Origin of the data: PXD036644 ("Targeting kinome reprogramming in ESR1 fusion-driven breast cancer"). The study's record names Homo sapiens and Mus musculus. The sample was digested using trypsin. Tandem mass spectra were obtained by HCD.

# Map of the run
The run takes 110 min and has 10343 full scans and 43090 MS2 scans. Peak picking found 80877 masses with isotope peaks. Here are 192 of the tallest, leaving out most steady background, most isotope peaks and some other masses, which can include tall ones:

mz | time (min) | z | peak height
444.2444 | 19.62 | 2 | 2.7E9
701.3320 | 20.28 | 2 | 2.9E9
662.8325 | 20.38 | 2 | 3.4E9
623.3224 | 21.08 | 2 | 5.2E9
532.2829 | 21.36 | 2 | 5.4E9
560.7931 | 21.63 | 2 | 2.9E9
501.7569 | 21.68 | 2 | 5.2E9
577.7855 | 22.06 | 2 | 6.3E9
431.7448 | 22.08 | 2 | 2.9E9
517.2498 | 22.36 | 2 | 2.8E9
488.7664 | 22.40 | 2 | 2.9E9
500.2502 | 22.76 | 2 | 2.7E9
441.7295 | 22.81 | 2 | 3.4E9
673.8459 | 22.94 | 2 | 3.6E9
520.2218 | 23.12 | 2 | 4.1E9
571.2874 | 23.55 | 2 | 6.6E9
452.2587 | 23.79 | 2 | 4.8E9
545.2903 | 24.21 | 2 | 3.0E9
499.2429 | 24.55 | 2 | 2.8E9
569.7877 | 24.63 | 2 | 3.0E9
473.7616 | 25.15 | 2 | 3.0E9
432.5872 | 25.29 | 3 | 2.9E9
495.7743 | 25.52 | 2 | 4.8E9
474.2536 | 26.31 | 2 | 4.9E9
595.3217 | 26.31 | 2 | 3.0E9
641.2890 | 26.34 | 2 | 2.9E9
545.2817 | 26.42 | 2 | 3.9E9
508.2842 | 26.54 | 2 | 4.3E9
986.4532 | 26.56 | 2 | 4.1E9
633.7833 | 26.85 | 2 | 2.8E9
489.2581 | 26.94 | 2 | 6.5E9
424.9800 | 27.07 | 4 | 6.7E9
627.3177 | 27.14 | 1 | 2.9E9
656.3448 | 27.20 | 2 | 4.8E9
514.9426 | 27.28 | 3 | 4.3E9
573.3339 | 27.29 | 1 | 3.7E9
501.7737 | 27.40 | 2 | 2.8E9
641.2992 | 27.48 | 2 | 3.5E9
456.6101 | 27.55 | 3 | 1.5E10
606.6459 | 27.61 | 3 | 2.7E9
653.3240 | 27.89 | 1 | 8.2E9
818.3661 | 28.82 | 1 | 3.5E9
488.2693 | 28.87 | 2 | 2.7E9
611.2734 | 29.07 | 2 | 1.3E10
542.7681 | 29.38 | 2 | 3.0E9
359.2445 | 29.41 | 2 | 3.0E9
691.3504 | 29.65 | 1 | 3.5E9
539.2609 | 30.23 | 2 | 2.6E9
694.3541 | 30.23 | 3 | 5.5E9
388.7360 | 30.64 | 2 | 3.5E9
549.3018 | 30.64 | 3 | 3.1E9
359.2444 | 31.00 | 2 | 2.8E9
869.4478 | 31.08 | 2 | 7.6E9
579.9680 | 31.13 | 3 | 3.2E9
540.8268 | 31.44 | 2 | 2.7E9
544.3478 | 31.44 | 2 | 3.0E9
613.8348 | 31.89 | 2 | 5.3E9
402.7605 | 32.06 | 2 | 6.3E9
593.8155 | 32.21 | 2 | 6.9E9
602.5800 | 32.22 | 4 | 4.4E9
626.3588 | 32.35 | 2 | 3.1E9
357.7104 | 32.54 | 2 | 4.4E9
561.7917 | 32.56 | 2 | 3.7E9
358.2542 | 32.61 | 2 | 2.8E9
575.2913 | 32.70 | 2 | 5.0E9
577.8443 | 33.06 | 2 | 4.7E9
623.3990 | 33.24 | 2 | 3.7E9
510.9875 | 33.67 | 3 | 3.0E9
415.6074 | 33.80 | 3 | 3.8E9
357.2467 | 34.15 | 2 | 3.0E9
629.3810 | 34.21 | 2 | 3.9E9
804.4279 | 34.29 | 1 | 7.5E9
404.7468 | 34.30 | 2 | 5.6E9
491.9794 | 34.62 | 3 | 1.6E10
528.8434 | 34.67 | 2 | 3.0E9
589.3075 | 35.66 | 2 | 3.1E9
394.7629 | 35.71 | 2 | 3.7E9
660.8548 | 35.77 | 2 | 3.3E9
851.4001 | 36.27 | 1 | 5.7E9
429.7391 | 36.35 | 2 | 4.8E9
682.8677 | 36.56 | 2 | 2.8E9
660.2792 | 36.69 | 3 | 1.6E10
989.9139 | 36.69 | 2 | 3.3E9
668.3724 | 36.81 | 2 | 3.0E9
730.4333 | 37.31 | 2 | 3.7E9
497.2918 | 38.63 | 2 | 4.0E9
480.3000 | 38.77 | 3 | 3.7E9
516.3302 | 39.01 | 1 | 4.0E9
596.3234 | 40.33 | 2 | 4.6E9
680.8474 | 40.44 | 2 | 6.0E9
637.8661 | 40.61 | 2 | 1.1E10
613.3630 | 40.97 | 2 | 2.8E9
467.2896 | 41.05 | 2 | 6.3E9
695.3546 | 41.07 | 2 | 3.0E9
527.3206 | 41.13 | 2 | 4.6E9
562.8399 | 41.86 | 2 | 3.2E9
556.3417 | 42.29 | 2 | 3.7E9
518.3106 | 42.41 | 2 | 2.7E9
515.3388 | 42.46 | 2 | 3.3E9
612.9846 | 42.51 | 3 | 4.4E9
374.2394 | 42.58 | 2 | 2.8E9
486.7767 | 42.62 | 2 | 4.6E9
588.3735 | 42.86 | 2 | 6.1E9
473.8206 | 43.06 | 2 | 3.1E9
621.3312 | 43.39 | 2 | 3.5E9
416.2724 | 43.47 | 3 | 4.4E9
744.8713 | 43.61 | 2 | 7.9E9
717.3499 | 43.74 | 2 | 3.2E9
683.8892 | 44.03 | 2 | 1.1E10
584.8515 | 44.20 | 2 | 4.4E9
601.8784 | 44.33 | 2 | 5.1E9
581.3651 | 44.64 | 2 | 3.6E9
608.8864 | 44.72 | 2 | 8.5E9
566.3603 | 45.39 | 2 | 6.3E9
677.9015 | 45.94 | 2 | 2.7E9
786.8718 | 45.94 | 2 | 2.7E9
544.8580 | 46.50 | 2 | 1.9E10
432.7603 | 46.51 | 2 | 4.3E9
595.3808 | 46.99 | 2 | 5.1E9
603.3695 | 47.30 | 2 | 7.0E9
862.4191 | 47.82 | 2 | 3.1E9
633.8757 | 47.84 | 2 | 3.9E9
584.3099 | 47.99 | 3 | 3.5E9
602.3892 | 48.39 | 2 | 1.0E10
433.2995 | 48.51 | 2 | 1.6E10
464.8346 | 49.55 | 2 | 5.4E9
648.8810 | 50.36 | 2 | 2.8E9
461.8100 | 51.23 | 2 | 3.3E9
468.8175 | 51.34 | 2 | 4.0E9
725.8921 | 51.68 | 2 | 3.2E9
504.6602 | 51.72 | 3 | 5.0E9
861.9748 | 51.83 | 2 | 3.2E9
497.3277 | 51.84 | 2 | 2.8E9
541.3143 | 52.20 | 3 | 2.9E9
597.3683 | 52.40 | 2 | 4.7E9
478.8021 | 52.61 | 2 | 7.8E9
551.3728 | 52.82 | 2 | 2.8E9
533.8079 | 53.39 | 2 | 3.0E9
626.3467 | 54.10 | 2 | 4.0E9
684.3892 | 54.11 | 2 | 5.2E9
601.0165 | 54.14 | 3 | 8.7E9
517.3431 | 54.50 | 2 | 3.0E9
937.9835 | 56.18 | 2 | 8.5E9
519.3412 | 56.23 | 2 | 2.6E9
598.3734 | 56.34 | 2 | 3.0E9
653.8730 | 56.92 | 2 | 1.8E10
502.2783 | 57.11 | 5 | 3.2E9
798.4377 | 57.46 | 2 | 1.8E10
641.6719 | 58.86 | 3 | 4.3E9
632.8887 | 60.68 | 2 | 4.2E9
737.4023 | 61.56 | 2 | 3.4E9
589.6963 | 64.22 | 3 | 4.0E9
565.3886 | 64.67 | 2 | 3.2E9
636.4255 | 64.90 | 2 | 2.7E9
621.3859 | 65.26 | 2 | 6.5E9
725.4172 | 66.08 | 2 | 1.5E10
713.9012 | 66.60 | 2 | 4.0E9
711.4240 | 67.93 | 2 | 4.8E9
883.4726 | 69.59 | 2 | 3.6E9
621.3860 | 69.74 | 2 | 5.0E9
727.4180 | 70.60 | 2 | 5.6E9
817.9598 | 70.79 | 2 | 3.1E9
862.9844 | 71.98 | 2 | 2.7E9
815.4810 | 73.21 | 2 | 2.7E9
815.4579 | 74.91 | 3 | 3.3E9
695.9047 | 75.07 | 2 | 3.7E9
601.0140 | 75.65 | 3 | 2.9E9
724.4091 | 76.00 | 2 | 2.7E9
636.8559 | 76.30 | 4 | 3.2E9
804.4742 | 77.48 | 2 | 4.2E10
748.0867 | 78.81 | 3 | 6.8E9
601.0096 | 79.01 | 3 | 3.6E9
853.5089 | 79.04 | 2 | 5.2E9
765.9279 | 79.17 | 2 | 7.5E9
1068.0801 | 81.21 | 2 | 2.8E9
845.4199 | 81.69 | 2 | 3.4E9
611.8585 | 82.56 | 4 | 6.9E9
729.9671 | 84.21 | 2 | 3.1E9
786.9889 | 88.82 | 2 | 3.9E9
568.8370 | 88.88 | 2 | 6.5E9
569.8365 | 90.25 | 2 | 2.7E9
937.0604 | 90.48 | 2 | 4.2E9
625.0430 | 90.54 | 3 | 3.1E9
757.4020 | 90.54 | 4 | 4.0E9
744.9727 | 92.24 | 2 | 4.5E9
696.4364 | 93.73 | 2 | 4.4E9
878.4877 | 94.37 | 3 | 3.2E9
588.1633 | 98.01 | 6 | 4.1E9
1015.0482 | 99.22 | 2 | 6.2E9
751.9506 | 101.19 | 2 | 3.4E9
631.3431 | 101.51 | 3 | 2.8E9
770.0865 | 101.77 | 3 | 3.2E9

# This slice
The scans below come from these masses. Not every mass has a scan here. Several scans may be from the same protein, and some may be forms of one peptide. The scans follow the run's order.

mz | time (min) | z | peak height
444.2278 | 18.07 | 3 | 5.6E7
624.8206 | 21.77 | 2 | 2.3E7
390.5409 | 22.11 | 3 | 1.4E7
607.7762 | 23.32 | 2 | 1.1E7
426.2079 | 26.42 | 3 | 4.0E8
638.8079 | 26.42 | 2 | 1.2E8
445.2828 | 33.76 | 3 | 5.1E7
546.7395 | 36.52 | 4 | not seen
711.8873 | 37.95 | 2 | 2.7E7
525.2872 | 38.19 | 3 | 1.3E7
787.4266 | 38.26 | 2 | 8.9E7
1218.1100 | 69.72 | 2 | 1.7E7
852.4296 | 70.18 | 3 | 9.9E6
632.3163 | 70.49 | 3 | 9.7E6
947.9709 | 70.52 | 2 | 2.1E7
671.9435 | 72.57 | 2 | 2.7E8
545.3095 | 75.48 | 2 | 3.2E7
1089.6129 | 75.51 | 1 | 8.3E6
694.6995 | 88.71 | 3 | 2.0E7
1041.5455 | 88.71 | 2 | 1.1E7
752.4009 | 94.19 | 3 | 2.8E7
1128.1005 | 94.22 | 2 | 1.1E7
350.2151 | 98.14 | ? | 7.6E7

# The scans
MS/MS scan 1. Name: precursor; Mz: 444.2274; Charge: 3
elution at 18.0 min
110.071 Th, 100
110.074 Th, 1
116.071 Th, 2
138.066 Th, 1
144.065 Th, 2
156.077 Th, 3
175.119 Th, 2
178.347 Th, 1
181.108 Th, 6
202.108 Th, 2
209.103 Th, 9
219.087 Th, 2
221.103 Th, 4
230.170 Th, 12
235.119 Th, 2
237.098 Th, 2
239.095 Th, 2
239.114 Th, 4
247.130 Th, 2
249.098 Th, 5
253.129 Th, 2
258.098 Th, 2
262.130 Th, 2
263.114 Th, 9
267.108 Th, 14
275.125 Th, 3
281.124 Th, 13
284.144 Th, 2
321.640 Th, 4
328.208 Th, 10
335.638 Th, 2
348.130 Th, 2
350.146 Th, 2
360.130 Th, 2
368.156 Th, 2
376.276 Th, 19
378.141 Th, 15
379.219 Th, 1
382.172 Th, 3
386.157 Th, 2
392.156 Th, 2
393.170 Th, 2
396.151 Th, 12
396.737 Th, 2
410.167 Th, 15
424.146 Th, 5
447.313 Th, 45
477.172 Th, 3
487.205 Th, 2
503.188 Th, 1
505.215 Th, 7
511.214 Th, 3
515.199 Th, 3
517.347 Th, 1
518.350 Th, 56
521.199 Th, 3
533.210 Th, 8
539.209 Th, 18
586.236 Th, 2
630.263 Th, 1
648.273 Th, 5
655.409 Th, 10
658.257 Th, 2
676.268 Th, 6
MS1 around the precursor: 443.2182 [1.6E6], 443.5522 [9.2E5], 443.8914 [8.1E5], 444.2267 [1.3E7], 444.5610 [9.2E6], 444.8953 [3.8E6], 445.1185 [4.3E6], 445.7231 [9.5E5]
Likeliest peptide: [+42.0106]-THEEHHAAK[+229.1629]
ID confidence: secure
Protein: ATP-dependent 6-phosphofructokinase, muscle type (PFKM, P08237, Homo sapiens)
Labelled peaks: [(110.071, "imm H"), (518.350, "y3"), (447.313, "y2"), (376.276, "y1"), (539.209, "b4"), (410.167, "b3"), (378.141, "HEE-H2O internal"), (267.108, "HE internal"), (281.124, "b2"), (230.170, "intact tag"), (396.151, "HEE internal"), (328.208, "y4 2+"), (655.409, "y4"), (263.114, "b2-H2O"), (209.103, "HA internal"), (533.210, "HEEH internal"), (676.268, "b5"), (181.108, "HA-CO internal"), (648.273, "a5"), (249.098, "HE-H2O internal"), (239.114, "HE-CO internal"), (382.172, "a3"), (521.199, "b4-H2O"), (275.125, "HH internal"), (511.214, "a4"), (247.130, "HH-CO internal"), (392.156, "b3-H2O"), (396.737, "y5 2+"), (116.071, "a1"), (253.129, "a2"), (144.065, "b1"), (658.257, "b5-H2O")]

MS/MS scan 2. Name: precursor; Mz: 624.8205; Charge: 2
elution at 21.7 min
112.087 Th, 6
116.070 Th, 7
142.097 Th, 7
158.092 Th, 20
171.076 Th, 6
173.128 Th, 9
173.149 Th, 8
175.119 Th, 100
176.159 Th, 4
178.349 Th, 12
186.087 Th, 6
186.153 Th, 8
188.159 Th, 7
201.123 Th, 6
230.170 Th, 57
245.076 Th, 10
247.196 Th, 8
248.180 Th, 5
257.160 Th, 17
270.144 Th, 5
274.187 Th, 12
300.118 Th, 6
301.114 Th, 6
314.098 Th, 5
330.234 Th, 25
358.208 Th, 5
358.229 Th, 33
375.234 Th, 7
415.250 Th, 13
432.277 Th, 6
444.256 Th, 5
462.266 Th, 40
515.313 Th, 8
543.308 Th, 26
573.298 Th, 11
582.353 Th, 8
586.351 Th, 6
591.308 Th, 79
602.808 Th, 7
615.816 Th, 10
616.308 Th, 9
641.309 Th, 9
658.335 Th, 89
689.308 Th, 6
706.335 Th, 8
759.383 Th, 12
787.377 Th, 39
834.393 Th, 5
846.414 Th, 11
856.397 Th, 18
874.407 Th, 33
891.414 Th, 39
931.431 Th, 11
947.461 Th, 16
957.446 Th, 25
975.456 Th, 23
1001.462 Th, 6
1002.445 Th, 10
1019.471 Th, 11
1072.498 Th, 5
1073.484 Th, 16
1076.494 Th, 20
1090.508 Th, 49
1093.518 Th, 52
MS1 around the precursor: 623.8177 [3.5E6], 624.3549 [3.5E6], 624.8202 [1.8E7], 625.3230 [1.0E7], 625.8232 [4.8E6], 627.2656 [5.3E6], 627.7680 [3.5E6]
Likeliest peptide: [+229.1629]-QGQDESTVR
ID confidence: secure
Protein: tRNA-splicing endonuclease subunit Sen2 (TSEN2, Q8NCE0, Homo sapiens)
Labelled peaks: [(175.119, "y1"), (658.335, "b4"), (591.308, "y5"), (230.170, "intact tag"), (462.266, "y4"), (891.414, "y8"), (787.377, "b5"), (358.229, "b1"), (874.407, "b6"), (543.308, "b3"), (330.234, "a1"), (957.446, "b7-H2O"), (975.456, "b7"), (158.092, "y1-NH3"), (856.397, "b6-H2O"), (257.160, "y2-NH3"), (947.461, "a7"), (415.250, "b2"), (759.383, "a5"), (274.187, "y2"), (573.298, "y5-H2O"), (846.414, "a6"), (245.076, "DE internal"), (615.816, "precursor-H2O 2+"), (641.309, "b4-NH3"), (173.128, "TV-CO internal"), (616.308, "precursor-NH3 2+"), (515.313, "a3"), (706.335, "y6"), (375.234, "y3"), (301.114, "GQD internal"), (201.123, "TV internal"), (112.087, "imm R-NH3"), (186.087, "GQ internal"), (689.308, "y6-NH3"), (834.393, "y7"), (358.208, "y3-NH3"), (444.256, "y4-H2O")]

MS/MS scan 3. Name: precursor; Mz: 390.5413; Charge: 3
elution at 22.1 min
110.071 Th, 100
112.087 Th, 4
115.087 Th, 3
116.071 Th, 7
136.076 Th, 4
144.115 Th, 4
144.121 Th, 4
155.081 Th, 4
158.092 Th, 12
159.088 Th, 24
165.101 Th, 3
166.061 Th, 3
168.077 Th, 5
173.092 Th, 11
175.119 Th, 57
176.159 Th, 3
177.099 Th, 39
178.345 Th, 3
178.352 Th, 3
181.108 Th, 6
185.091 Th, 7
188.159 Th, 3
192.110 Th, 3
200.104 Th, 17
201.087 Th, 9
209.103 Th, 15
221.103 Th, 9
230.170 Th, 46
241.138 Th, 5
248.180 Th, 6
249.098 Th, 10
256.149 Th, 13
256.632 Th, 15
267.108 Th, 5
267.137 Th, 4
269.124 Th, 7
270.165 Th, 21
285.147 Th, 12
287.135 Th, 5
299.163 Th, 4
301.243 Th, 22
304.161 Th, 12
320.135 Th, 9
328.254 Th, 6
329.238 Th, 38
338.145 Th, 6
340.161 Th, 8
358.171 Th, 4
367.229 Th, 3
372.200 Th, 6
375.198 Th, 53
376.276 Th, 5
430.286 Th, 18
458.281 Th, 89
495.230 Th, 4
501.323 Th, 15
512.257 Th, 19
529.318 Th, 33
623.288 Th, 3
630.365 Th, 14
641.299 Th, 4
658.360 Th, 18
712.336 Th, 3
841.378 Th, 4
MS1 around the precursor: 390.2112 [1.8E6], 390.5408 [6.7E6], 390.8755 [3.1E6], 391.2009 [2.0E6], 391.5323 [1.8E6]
Likeliest peptide: [+229.1629]-VEAEHAER
ID confidence: secure
Protein: Protein FAM184B (FAM184B, Q9ULE4, Homo sapiens)
Labelled peaks: [(110.071, "imm H"), (458.281, "b2"), (175.119, "y1"), (375.198, "y3"), (230.170, "intact tag"), (329.238, "b1"), (529.318, "b3"), (301.243, "a1"), (512.257, "y4"), (658.360, "b4"), (430.286, "a2"), (209.103, "HA internal"), (501.323, "a3"), (256.632, "y4 2+"), (630.365, "a4"), (158.092, "y1-NH3"), (304.161, "y2"), (173.092, "EA-CO internal"), (249.098, "EH-H2O internal"), (201.087, "EA internal"), (320.135, "AEH-H2O internal"), (181.108, "HA-CO internal"), (338.145, "AEH internal"), (267.108, "EH internal"), (287.135, "y2-NH3"), (841.378, "y7"), (358.171, "y3-NH3"), (112.087, "imm R-NH3"), (641.299, "y5"), (495.230, "y4-NH3"), (712.336, "y6"), (623.288, "y5-H2O")]

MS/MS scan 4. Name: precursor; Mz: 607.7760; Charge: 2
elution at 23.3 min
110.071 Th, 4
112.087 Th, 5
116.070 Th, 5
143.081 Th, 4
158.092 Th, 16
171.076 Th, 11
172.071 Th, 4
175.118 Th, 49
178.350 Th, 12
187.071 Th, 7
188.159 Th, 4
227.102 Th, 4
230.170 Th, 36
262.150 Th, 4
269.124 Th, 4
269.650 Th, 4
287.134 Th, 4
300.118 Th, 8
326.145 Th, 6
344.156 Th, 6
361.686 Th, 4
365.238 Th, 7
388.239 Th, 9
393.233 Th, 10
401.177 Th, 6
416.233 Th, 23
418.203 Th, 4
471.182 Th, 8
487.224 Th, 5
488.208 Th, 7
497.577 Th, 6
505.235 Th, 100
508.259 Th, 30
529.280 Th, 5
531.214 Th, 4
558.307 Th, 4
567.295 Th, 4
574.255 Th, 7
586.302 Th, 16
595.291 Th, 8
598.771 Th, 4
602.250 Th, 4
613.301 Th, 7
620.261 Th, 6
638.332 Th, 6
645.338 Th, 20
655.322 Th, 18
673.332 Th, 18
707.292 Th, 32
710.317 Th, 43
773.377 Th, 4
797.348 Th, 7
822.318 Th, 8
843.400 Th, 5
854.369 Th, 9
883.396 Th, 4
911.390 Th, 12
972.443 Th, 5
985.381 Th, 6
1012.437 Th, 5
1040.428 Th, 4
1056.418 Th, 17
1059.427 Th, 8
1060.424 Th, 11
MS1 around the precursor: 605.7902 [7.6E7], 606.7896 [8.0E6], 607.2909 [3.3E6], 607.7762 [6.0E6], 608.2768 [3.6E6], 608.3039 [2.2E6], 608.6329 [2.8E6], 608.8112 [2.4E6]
Likeliest peptide: [+229.1629]-YDSN[+0.9840]SGGER
ID confidence: secure
Protein: 26S proteasome regulatory subunit 4 (PSMC1, P62191, Homo sapiens)
Labelled peaks: [(505.235, "y5"), (175.118, "y1"), (710.317, "b4"), (230.170, "intact tag"), (707.292, "y7"), (508.259, "b2"), (158.092, "y1-NH3"), (911.390, "b7"), (393.233, "b1"), (854.369, "b6"), (595.291, "b3"), (822.318, "y8"), (488.208, "y5-NH3"), (365.238, "a1"), (797.348, "b5"), (187.071, "GE internal"), (620.261, "y6"), (344.156, "y3-NH3"), (401.177, "y4-NH3"), (487.224, "y5-H2O"), (1012.437, "a8"), (112.087, "imm R-NH3"), (287.134, "y2-NH3"), (418.203, "y4"), (883.396, "a7"), (598.771, "precursor-H2O 2+"), (1040.428, "b8"), (602.250, "y6-H2O"), (567.295, "a3")]

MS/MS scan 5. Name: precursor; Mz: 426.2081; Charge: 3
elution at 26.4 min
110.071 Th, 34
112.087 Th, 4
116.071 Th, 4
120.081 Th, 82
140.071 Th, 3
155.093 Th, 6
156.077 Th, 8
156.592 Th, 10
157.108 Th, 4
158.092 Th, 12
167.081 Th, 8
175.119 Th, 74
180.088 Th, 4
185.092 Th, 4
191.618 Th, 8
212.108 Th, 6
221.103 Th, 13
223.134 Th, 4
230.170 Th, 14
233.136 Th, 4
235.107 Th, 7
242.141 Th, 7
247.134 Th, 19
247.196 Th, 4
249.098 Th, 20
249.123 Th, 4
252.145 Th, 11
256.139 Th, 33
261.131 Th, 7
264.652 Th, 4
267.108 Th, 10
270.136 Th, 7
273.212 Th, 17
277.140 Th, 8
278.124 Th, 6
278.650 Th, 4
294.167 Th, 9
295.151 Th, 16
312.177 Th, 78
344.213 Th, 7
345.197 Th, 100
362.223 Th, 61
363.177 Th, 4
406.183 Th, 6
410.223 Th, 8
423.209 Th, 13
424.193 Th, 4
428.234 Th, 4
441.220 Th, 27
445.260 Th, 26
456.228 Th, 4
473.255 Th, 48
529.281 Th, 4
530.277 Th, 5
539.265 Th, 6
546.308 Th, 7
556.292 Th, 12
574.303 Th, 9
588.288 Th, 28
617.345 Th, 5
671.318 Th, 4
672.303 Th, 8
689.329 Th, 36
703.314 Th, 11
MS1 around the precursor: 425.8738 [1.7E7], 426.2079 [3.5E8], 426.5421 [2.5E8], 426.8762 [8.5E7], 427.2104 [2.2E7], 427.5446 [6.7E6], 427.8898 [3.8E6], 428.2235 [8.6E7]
Likeliest peptide: [+229.1629]-DQTDFEHR
ID confidence: secure
Protein: ATP-dependent 6-phosphofructokinase, muscle type (PFKM, P08237, Homo sapiens)
Labelled peaks: [(345.197, "b1"), (120.081, "imm F"), (312.177, "y2"), (175.119, "y1"), (473.255, "b2"), (689.329, "b4"), (110.071, "imm H"), (588.288, "y4"), (441.220, "y3"), (445.260, "a2"), (249.098, "EH-H2O internal"), (295.151, "y2-NH3"), (230.170, "intact tag"), (423.209, "y3-H2O"), (158.092, "y1-NH3"), (556.292, "b3-H2O"), (703.314, "y5"), (267.108, "EH internal"), (156.592, "y2 2+"), (574.303, "b3"), (294.167, "y2-H2O"), (672.303, "b4-NH3"), (546.308, "a3"), (212.108, "y3-H2O 2+"), (671.318, "b4-H2O"), (157.108, "y1-H2O"), (424.193, "y3-NH3"), (456.228, "b2-NH3"), (112.087, "imm R-NH3")]

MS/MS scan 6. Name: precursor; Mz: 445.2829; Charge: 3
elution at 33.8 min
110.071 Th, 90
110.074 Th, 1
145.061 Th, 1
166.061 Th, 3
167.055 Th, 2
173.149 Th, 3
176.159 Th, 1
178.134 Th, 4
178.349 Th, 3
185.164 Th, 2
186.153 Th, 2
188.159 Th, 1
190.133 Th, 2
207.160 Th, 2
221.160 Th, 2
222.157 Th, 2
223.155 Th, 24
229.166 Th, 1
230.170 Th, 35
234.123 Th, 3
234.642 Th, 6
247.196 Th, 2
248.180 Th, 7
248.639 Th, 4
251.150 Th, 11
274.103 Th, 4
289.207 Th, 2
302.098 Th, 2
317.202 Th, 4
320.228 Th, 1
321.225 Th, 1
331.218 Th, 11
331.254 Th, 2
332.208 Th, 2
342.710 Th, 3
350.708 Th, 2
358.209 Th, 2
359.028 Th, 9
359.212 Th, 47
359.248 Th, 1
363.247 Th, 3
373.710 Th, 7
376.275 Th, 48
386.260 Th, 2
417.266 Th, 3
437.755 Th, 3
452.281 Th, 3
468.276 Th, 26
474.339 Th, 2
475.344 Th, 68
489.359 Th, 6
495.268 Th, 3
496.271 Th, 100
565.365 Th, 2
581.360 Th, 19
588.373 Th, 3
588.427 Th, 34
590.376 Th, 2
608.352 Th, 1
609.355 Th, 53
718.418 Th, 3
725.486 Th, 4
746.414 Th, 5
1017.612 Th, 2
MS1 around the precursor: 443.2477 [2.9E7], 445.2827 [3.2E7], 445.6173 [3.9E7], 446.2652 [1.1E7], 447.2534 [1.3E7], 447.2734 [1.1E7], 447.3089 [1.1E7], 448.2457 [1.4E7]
Likeliest peptide: [+229.1629]-EHLHIVK[+229.1629]
ID confidence: secure
Protein: Protein ERGIC-53 (LMAN1, P49257, Homo sapiens)
Labelled peaks: [(496.271, "b2"), (110.071, "imm H"), (475.344, "y2"), (609.355, "b3"), (376.275, "y1"), (359.212, "b1"), (230.170, "intact tag"), (588.427, "y3"), (468.276, "a2"), (223.155, "HL-CO internal"), (581.360, "a3"), (251.150, "HL internal"), (331.218, "a1"), (373.710, "b4 2+"), (746.414, "b4"), (725.486, "y4"), (248.639, "b2 2+"), (718.418, "a4"), (363.247, "y4 2+"), (359.248, "y1-NH3")]

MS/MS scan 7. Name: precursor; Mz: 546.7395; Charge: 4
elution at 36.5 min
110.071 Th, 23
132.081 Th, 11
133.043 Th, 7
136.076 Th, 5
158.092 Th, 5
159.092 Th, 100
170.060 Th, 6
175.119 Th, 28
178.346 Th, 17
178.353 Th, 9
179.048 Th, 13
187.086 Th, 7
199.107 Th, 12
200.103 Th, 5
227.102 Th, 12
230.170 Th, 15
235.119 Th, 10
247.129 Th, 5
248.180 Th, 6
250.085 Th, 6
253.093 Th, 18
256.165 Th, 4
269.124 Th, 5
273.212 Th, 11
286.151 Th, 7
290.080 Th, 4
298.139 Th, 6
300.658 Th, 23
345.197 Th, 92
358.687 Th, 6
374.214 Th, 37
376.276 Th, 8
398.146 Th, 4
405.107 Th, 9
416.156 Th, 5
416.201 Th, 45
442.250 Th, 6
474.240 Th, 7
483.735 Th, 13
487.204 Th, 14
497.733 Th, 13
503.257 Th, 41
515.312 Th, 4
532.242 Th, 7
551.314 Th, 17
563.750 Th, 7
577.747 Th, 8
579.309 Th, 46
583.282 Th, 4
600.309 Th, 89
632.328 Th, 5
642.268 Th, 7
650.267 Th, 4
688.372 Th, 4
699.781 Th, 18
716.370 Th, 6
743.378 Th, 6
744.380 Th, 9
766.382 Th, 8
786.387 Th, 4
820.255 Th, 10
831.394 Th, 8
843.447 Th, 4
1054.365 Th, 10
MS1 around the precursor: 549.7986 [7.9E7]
Likeliest peptide: [+229.1629]-DPHHDYC[+57.0215]EDWPEAQR
ID confidence: secure
Protein: ER membrane protein complex subunit 8 (EMC8, O43402, Homo sapiens)
Labelled peaks: [(159.092, "imm W"), (345.197, "b1"), (600.309, "y5"), (579.309, "b3"), (416.201, "b5 2+"), (503.257, "y4"), (374.214, "y3"), (175.119, "y1"), (300.658, "y5 2+"), (110.071, "imm H"), (699.781, "b9 2+"), (253.093, "HD internal"), (551.314, "a3"), (230.170, "intact tag"), (487.204, "PHHD internal"), (497.733, "b6 2+"), (227.102, "PE internal"), (199.107, "PE-CO internal"), (235.119, "PH internal"), (405.107, "C[+57.0215]ED internal"), (577.747, "b7 2+"), (831.394, "b5"), (286.151, "y2-NH3"), (642.268, "b8 2+"), (133.043, "imm C(cam)"), (298.139, "PEA internal"), (358.687, "b4 2+"), (716.370, "b4"), (442.250, "b2"), (200.103, "AQ internal"), (158.092, "y1-NH3"), (136.076, "imm Y"), (416.156, "HDY internal"), (583.282, "y5-NH3"), (688.372, "a4"), (786.387, "y6"), (650.267, "PHHDY internal"), (290.080, "C[+57.0215]E internal")]

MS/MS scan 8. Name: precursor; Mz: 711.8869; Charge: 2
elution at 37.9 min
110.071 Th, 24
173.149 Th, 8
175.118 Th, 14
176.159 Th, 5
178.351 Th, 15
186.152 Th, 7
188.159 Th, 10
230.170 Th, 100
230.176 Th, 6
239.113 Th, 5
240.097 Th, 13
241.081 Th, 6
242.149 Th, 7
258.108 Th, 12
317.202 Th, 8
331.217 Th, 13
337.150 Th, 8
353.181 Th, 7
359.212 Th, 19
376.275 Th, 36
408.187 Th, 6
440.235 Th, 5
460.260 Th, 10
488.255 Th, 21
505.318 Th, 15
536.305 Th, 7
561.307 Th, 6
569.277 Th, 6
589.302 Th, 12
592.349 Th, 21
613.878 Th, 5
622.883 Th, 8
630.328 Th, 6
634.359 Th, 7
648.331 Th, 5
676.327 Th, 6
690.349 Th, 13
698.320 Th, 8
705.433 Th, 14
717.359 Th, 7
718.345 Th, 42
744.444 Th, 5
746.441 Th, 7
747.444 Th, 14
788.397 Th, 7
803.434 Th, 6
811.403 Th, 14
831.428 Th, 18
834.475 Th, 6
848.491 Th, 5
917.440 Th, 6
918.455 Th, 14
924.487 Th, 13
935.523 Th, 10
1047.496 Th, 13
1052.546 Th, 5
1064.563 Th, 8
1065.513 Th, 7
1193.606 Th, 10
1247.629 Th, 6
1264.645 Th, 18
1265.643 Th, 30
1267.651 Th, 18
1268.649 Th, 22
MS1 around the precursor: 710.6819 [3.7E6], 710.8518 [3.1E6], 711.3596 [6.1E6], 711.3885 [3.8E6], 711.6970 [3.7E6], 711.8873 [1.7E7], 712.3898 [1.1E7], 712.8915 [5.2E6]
Likeliest peptide: [+229.1629]-EETELSEK[+229.1629]
ID confidence: secure
Protein: Male-specific lethal 1 homolog (MSL1, Q68DK7, Homo sapiens)
Labelled peaks: [(230.170, "intact tag"), (718.345, "b4"), (376.275, "y1"), (488.255, "b2"), (592.349, "y3"), (359.212, "b1"), (831.428, "b5"), (505.318, "y2"), (705.433, "y4"), (918.455, "b6"), (1047.496, "b7"), (690.349, "a4"), (331.217, "a1"), (589.302, "b3"), (935.523, "y6"), (460.260, "a2"), (1064.563, "y7"), (834.475, "y5"), (803.434, "a5"), (561.307, "a3")]

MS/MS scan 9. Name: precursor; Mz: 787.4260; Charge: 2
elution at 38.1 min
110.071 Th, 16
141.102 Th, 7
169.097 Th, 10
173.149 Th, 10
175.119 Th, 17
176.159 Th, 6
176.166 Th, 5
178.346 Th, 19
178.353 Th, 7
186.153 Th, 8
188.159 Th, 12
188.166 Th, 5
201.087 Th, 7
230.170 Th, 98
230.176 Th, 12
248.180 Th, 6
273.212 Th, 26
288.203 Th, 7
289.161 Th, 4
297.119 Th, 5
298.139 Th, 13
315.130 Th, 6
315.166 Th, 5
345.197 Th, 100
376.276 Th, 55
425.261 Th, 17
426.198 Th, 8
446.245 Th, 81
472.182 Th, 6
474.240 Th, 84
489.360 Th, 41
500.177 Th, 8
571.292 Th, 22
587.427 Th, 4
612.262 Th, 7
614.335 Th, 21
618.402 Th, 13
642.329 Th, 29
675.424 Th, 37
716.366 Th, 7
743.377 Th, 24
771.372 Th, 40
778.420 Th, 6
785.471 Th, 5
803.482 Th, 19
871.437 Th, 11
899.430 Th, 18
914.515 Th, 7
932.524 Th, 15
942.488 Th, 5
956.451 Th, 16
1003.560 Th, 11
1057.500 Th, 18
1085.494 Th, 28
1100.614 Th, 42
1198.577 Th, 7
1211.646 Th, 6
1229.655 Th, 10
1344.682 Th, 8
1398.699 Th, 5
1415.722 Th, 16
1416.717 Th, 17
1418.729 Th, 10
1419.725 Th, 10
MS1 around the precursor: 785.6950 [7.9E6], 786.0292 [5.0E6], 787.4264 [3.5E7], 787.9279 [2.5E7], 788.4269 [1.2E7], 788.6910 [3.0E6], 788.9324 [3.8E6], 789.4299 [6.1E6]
Likeliest peptide: [+229.1629]-DEPAEQGELK[+229.1629]
ID confidence: secure
Protein: Hypoxia up-regulated protein 1 (Hyou1, Q9JKR6, Mus musculus)
Labelled peaks: [(345.197, "b1"), (230.170, "intact tag"), (474.240, "b2"), (446.245, "a2"), (376.276, "y1"), (1100.614, "y8"), (489.360, "y2"), (771.372, "b5"), (675.424, "y4"), (642.329, "b4"), (1085.494, "b8"), (743.377, "a5"), (571.292, "b3"), (614.335, "a4"), (803.482, "y5"), (1057.500, "a8"), (899.430, "b6"), (956.451, "b7"), (932.524, "y6"), (298.139, "EPA internal"), (618.402, "y3"), (1003.560, "y7"), (871.437, "a6"), (169.097, "PA internal"), (1229.655, "y9"), (426.198, "PAEQ internal"), (612.262, "PAEQGE internal"), (1198.577, "b9"), (141.102, "PA-CO internal"), (914.515, "y6-H2O"), (201.087, "AE internal"), (778.420, "precursor-H2O 2+"), (1211.646, "y9-H2O"), (315.130, "EQG internal"), (297.119, "EQG-H2O internal"), (785.471, "y5-H2O")]

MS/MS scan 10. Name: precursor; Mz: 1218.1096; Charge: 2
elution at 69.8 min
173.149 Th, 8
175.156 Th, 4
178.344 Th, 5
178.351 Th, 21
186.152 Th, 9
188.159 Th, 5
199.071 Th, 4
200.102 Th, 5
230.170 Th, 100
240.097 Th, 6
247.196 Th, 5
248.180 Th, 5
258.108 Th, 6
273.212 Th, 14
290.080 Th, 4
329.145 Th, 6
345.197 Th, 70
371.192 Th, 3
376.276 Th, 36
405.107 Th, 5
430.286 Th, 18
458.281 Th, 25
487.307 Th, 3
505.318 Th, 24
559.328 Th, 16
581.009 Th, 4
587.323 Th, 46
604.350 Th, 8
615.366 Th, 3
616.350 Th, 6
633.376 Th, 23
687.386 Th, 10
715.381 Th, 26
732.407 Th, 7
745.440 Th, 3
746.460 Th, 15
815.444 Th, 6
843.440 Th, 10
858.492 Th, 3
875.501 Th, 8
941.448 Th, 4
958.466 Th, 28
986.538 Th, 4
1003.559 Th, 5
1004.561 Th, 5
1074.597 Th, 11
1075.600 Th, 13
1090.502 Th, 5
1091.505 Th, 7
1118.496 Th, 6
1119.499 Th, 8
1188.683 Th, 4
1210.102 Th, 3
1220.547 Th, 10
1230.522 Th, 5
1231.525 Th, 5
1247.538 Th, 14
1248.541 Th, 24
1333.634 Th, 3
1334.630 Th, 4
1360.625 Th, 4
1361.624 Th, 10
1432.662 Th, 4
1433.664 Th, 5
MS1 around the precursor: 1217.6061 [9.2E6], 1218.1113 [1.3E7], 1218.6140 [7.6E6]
Likeliest peptide: none found

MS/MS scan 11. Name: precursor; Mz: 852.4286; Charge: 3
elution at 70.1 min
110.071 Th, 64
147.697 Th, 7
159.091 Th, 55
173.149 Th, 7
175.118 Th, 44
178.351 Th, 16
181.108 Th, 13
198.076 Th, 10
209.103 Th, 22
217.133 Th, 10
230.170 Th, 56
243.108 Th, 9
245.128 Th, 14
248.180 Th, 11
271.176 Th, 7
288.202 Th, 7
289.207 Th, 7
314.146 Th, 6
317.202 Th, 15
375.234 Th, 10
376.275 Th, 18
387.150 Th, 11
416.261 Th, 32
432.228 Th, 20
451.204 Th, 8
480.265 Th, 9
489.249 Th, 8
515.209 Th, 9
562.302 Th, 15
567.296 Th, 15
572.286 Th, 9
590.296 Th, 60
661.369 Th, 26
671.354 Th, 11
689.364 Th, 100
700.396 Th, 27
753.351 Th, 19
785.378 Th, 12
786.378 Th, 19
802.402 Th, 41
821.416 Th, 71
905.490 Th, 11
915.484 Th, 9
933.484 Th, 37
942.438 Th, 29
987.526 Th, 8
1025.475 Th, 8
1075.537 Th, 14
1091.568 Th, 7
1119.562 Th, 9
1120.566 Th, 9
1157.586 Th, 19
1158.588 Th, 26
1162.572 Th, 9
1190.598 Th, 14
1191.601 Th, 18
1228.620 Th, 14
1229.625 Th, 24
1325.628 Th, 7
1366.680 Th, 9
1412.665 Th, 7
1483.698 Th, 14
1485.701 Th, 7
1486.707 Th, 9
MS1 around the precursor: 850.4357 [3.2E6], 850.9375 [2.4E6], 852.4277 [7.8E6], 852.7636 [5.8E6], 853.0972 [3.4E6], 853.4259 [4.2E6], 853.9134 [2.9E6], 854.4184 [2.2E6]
Likeliest peptide: [+229.1629]-SDGTVPFWAHAGNAIPSSDQIR
ID confidence: secure
Protein: Protein ERGIC-53 (LMAN1, P49257, Homo sapiens)
Labelled peaks: [(689.364, "b5"), (110.071, "imm H"), (590.296, "b4"), (230.170, "intact tag"), (159.091, "imm W"), (175.118, "y1"), (802.402, "y7"), (933.484, "b7"), (416.261, "y3"), (661.369, "a5"), (1158.588, "y11 M+1"), (209.103, "AH internal"), (432.228, "b2"), (1157.586, "y11"), (1191.601, "b9 M+1"), (317.202, "b1"), (562.302, "a4"), (1190.598, "b9"), (245.128, "PF internal"), (1228.620, "y12"), (181.108, "AH-CO internal"), (785.378, "b13 2+"), (671.354, "b5-H2O"), (905.490, "a7"), (387.150, "PSSD internal"), (217.133, "PF-CO internal"), (572.286, "b4-H2O"), (1120.566, "b8 M+1"), (515.209, "PSSDQ internal"), (915.484, "y8"), (1119.562, "b8"), (243.108, "AGN internal"), (489.249, "b3"), (289.207, "a1"), (271.176, "y2-NH3"), (1091.568, "a8"), (288.202, "y2"), (314.146, "AGNA internal")]

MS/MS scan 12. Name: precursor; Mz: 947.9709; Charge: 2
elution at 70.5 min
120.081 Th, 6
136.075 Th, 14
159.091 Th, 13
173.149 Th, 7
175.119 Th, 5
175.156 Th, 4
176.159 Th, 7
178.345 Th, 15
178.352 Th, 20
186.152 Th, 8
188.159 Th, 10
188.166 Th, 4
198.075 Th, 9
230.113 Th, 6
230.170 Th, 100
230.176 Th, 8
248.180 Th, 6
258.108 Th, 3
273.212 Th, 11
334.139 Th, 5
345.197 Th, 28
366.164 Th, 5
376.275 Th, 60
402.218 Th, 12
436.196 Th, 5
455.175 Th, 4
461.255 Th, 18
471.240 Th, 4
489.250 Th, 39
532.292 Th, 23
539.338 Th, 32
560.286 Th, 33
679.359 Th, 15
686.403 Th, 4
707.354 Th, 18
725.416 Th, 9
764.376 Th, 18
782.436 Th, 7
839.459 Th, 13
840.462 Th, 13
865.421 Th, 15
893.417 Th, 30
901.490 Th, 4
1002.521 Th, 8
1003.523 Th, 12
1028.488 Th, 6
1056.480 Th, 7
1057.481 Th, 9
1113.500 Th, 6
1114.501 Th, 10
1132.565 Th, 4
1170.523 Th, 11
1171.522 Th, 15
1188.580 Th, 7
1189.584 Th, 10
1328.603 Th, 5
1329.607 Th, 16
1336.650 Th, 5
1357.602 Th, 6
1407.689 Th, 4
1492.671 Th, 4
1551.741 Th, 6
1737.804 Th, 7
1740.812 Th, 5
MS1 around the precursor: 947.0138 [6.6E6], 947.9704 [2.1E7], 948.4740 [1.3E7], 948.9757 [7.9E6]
Likeliest peptide: [+229.1629]-DGSAFGEYGGWYK[+229.1629]
ID confidence: secure
Protein: Kinesin light chain 1 (Klc1, O88447, Mus musculus)
Labelled peaks: [(230.170, "intact tag"), (376.275, "y1"), (489.250, "b3"), (560.286, "b4"), (539.338, "y2"), (893.417, "b7"), (345.197, "b1"), (532.292, "a4"), (461.255, "a3"), (764.376, "b6"), (707.354, "b5"), (865.421, "a7"), (679.359, "a5"), (1171.522, "b10 M+1"), (136.075, "imm Y"), (839.459, "y5"), (840.462, "y5 M+1"), (159.091, "imm W"), (402.218, "b2"), (1170.523, "b10"), (1189.584, "y8 M+1"), (725.416, "y3"), (1057.481, "b8 M+1"), (1002.521, "y6"), (1188.580, "y8"), (1056.480, "b8"), (782.436, "y4"), (1113.500, "b9"), (120.081, "imm F"), (1028.488, "a8"), (334.139, "FGE internal"), (471.240, "b3-H2O")]

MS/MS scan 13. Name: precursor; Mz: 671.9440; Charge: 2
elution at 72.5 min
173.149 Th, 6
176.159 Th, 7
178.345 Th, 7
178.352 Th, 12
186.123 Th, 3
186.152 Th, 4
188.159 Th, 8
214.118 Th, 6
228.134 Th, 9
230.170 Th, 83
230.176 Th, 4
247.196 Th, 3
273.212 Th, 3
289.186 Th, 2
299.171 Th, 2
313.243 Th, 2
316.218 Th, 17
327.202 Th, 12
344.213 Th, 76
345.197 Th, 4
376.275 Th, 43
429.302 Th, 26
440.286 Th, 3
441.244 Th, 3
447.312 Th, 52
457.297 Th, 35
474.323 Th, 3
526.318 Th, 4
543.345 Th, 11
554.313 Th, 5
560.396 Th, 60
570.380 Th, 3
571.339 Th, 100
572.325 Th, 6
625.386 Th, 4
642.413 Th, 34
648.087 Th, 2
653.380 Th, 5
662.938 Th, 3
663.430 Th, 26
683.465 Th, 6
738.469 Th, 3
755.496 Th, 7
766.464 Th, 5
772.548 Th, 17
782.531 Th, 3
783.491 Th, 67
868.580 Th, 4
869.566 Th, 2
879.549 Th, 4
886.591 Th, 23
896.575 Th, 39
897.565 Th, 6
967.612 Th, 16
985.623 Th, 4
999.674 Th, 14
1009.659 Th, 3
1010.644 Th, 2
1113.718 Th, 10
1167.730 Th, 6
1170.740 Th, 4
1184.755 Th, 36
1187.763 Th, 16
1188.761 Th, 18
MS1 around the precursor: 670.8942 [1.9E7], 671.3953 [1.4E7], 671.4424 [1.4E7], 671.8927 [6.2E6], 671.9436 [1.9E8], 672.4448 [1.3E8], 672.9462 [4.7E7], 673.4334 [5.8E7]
Likeliest peptide: [+229.1629]-NLNVILAK[+229.1629]
ID confidence: secure
Protein: Alpha-2-macroglobulin receptor-associated protein (LRPAP1, P30533, Homo sapiens)
Labelled peaks: [(571.339, "b3"), (230.170, "intact tag"), (344.213, "b1"), (783.491, "b5"), (560.396, "y3"), (447.312, "y2"), (376.275, "y1"), (896.575, "b6"), (457.297, "b2"), (663.430, "precursor-NH3 2+"), (429.302, "a2"), (886.591, "y6"), (772.548, "y5"), (316.218, "a1"), (967.612, "b7"), (999.674, "y7"), (327.202, "LNV internal"), (543.345, "a3"), (228.134, "LN internal"), (755.496, "a5"), (214.118, "NV internal"), (653.380, "b4-NH3"), (766.464, "b5-NH3"), (554.313, "b3-NH3"), (868.580, "a6"), (879.549, "b6-NH3"), (186.123, "NV-CO internal"), (662.938, "precursor-H2O 2+"), (440.286, "LNVI internal"), (869.566, "y6-NH3")]

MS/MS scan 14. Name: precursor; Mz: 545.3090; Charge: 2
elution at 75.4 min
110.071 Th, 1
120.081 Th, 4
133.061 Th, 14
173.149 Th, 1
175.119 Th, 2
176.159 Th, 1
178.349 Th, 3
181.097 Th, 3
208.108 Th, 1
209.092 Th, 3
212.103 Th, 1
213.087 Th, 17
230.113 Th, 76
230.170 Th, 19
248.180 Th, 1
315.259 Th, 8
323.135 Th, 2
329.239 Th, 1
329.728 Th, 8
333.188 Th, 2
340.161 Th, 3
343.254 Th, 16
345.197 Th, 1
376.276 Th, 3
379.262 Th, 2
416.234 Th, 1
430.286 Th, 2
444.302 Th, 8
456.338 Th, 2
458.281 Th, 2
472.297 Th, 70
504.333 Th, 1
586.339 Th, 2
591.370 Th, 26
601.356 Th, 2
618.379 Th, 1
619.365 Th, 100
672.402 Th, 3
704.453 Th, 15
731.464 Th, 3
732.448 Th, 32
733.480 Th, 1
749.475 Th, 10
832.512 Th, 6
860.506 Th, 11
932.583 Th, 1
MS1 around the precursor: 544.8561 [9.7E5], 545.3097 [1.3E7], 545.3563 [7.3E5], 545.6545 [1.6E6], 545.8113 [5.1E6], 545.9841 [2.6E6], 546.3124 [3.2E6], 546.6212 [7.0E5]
Likeliest peptide: [+229.1629]-LEFIQPN
ID confidence: secure
Protein: 2-oxoisovalerate dehydrogenase subunit alpha, mitochondrial (Bckdha, P50136, Mus musculus)
Labelled peaks: [(619.365, "b3"), (230.113, "y2"), (472.297, "b2"), (732.448, "b4"), (591.370, "a3"), (230.170, "intact tag"), (213.087, "y2-NH3"), (343.254, "b1"), (704.453, "a4"), (133.061, "y1"), (860.506, "b5"), (315.259, "a1"), (444.302, "a2"), (832.512, "a5"), (120.081, "imm F"), (340.161, "y3-H2O"), (601.356, "b3-H2O"), (212.103, "y2-H2O")]

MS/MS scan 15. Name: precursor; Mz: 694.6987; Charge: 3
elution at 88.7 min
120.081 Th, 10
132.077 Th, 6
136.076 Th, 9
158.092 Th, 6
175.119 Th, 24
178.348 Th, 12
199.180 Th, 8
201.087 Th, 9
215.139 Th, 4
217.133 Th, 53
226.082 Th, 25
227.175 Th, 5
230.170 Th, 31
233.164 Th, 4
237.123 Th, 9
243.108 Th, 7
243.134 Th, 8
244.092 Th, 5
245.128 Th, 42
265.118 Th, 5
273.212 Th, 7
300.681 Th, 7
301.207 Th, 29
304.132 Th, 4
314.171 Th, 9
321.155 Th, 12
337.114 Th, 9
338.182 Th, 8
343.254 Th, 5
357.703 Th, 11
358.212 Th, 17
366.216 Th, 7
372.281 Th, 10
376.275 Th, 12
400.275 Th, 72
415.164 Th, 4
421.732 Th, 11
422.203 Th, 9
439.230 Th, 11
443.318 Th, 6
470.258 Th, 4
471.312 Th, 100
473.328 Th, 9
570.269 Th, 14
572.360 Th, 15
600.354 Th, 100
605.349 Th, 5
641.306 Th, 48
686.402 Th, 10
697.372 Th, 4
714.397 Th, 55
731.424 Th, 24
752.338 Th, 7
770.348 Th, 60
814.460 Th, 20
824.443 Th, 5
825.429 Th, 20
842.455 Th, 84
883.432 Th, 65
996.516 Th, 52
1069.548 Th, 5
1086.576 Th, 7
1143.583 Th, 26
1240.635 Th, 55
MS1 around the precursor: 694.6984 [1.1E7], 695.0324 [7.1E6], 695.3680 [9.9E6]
Likeliest peptide: [+229.1629]-AVAENQPFLIEAMTYR
ID confidence: secure
Protein: 2-oxoisovalerate dehydrogenase subunit alpha, mitochondrial (Bckdha, P50136, Mus musculus)
Labelled peaks: [(471.312, "b3"), (600.354, "b4"), (842.455, "b6"), (400.275, "b2"), (883.432, "y7"), (770.348, "y6"), (714.397, "b5"), (1240.635, "y10"), (217.133, "PF-CO internal"), (996.516, "y8"), (641.306, "y5"), (245.128, "PF internal"), (230.170, "intact tag"), (301.207, "b1"), (1143.583, "y9"), (226.082, "EN-H2O internal"), (175.119, "y1"), (825.429, "b6-NH3"), (814.460, "a6"), (358.212, "PFL internal"), (572.360, "a4"), (570.269, "y4"), (321.155, "y5 2+"), (439.230, "y3"), (120.081, "imm F"), (372.281, "a2"), (686.402, "a5"), (201.087, "AE internal"), (136.076, "imm Y"), (422.203, "y3-NH3"), (314.171, "IEA internal"), (237.123, "TY-CO internal"), (338.182, "y2"), (243.134, "IE internal"), (199.180, "LI-CO internal"), (1086.576, "b8"), (752.338, "y6-H2O"), (273.212, "a1"), (243.108, "NQ internal"), (158.092, "y1-NH3"), (443.318, "a3"), (244.092, "EN internal"), (227.175, "LI internal"), (1069.548, "b8-NH3"), (824.443, "b6-H2O"), (265.118, "TY internal"), (215.139, "IE-CO internal"), (304.132, "AMT internal"), (697.372, "b5-NH3")]

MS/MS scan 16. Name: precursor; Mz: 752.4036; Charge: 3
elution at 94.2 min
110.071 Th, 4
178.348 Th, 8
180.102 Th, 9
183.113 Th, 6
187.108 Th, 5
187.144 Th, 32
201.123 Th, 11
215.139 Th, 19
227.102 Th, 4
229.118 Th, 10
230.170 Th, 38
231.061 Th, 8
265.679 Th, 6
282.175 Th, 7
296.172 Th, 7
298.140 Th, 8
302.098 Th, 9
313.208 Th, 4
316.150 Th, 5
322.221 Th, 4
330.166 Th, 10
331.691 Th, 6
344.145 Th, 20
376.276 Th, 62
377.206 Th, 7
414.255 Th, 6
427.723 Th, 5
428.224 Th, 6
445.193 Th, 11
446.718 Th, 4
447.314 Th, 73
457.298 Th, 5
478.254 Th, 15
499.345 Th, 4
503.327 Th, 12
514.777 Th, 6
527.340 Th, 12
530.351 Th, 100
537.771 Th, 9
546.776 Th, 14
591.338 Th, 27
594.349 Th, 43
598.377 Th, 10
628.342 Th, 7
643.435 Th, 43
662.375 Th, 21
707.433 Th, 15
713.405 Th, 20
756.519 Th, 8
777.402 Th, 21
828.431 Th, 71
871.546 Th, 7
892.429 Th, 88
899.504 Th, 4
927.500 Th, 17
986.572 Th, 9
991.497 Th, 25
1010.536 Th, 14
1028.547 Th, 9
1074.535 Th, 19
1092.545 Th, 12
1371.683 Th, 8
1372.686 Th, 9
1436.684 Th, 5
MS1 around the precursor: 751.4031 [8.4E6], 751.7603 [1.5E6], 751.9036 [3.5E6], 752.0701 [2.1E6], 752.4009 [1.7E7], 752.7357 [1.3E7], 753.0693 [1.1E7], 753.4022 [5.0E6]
Likeliest peptide: [+229.1629]-M[+15.9949]TLADDVTLDDLIM[+15.9949]AK[+229.1629]
ID confidence: secure
Protein: 26S proteasome regulatory subunit 4 (PSMC1, P62191, Homo sapiens)
Labelled peaks: [(530.351, "y3-CH4SO"), (892.429, "b6"), (447.314, "y2"), (828.431, "b6-CH4SO"), (376.276, "y1"), (643.435, "y4-CH4SO"), (594.349, "y3"), (230.170, "intact tag"), (591.338, "b3"), (991.497, "b7"), (662.375, "b4"), (777.402, "b5"), (713.405, "b5-CH4SO"), (344.145, "LDD internal"), (1074.535, "b8-H2O"), (927.500, "b7-CH4SO"), (707.433, "y4"), (478.254, "b2"), (1092.545, "b8"), (527.340, "b3-CH4SO"), (445.193, "TLDD internal"), (598.377, "b4-CH4SO"), (330.166, "TLD internal"), (986.572, "y7-CH4SO"), (1028.547, "b8-CH4SO"), (302.098, "ADD internal"), (1372.686, "b11-CH4SO M+1"), (1371.683, "b11-CH4SO"), (298.140, "DVT-H2O internal"), (756.519, "y5-CH4SO"), (871.546, "y6-CH4SO"), (377.206, "b1"), (414.255, "b2-CH4SO"), (316.150, "DVT internal")]

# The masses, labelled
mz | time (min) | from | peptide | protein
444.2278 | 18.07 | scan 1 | [+42.0106]-THEEHHAAK[+229.1629] | PFKM
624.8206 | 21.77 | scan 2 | [+229.1629]-QGQDESTVR | TSEN2
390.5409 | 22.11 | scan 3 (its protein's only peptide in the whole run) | [+229.1629]-VEAEHAER | FAM184B (rests on one peptide)
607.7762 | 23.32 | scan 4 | [+229.1629]-YDSN[+0.9840]SGGER | PSMC1
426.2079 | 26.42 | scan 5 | [+229.1629]-DQTDFEHR | PFKM
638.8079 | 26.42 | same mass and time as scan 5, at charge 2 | [+229.1629]-DQTDFEHR | PFKM
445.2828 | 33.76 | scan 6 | [+229.1629]-EHLHIVK[+229.1629] | LMAN1
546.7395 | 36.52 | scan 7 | [+229.1629]-DPHHDYC[+57.0215]EDWPEAQR | EMC8
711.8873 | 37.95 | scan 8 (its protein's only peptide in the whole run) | [+229.1629]-EETELSEK[+229.1629] | MSL1 (rests on one peptide)
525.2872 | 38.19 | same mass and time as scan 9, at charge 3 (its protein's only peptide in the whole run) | [+229.1629]-DEPAEQGELK[+229.1629] | Hyou1 (rests on one peptide)
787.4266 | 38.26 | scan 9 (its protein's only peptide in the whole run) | [+229.1629]-DEPAEQGELK[+229.1629] | Hyou1 (rests on one peptide)
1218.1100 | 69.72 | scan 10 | no label | -
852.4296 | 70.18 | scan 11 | [+229.1629]-SDGTVPFWAHAGNAIPSSDQIR | LMAN1
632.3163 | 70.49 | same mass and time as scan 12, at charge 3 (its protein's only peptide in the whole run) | [+229.1629]-DGSAFGEYGGWYK[+229.1629] | Klc1 (rests on one peptide)
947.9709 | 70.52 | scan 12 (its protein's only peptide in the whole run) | [+229.1629]-DGSAFGEYGGWYK[+229.1629] | Klc1 (rests on one peptide)
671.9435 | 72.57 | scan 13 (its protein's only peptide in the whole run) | [+229.1629]-NLNVILAK[+229.1629] | LRPAP1 (rests on one peptide)
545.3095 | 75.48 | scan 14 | [+229.1629]-LEFIQPN | Bckdha
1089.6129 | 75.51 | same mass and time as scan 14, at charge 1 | [+229.1629]-LEFIQPN | Bckdha
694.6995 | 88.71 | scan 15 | [+229.1629]-AVAENQPFLIEAMTYR | Bckdha
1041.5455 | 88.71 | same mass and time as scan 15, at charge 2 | [+229.1629]-AVAENQPFLIEAMTYR | Bckdha
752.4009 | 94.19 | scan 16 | [+229.1629]-M[+15.9949]TLADDVTLDDLIM[+15.9949]AK[+229.1629] | PSMC1
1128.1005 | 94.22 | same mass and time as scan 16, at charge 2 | [+229.1629]-M[+15.9949]TLADDVTLDDLIM[+15.9949]AK[+229.1629] | PSMC1
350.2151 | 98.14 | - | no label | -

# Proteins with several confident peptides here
- Scans 1 and 5: 2 peptides of ATP-dependent 6-phosphofructokinase, muscle type (PFKM, P08237, Homo sapiens). These scans cover residues 2-10 and 728-735 of its 780 residues.
- Scans 4 and 16: 2 peptides of 26S proteasome regulatory subunit 4 (PSMC1, P62191, Homo sapiens). These scans cover residues 295-303 and 372-387 of its 440 residues.
- Scans 6 and 11: 2 peptides of Protein ERGIC-53 (LMAN1, P49257, Homo sapiens). These scans cover residues 60-81 and 441-447 of its 510 residues.
- Scans 14 and 15: 2 peptides of 2-oxoisovalerate dehydrogenase subunit alpha, mitochondrial (Bckdha, P50136, Mus musculus). These scans cover residues 62-68 and 314-329 of its 442 residues.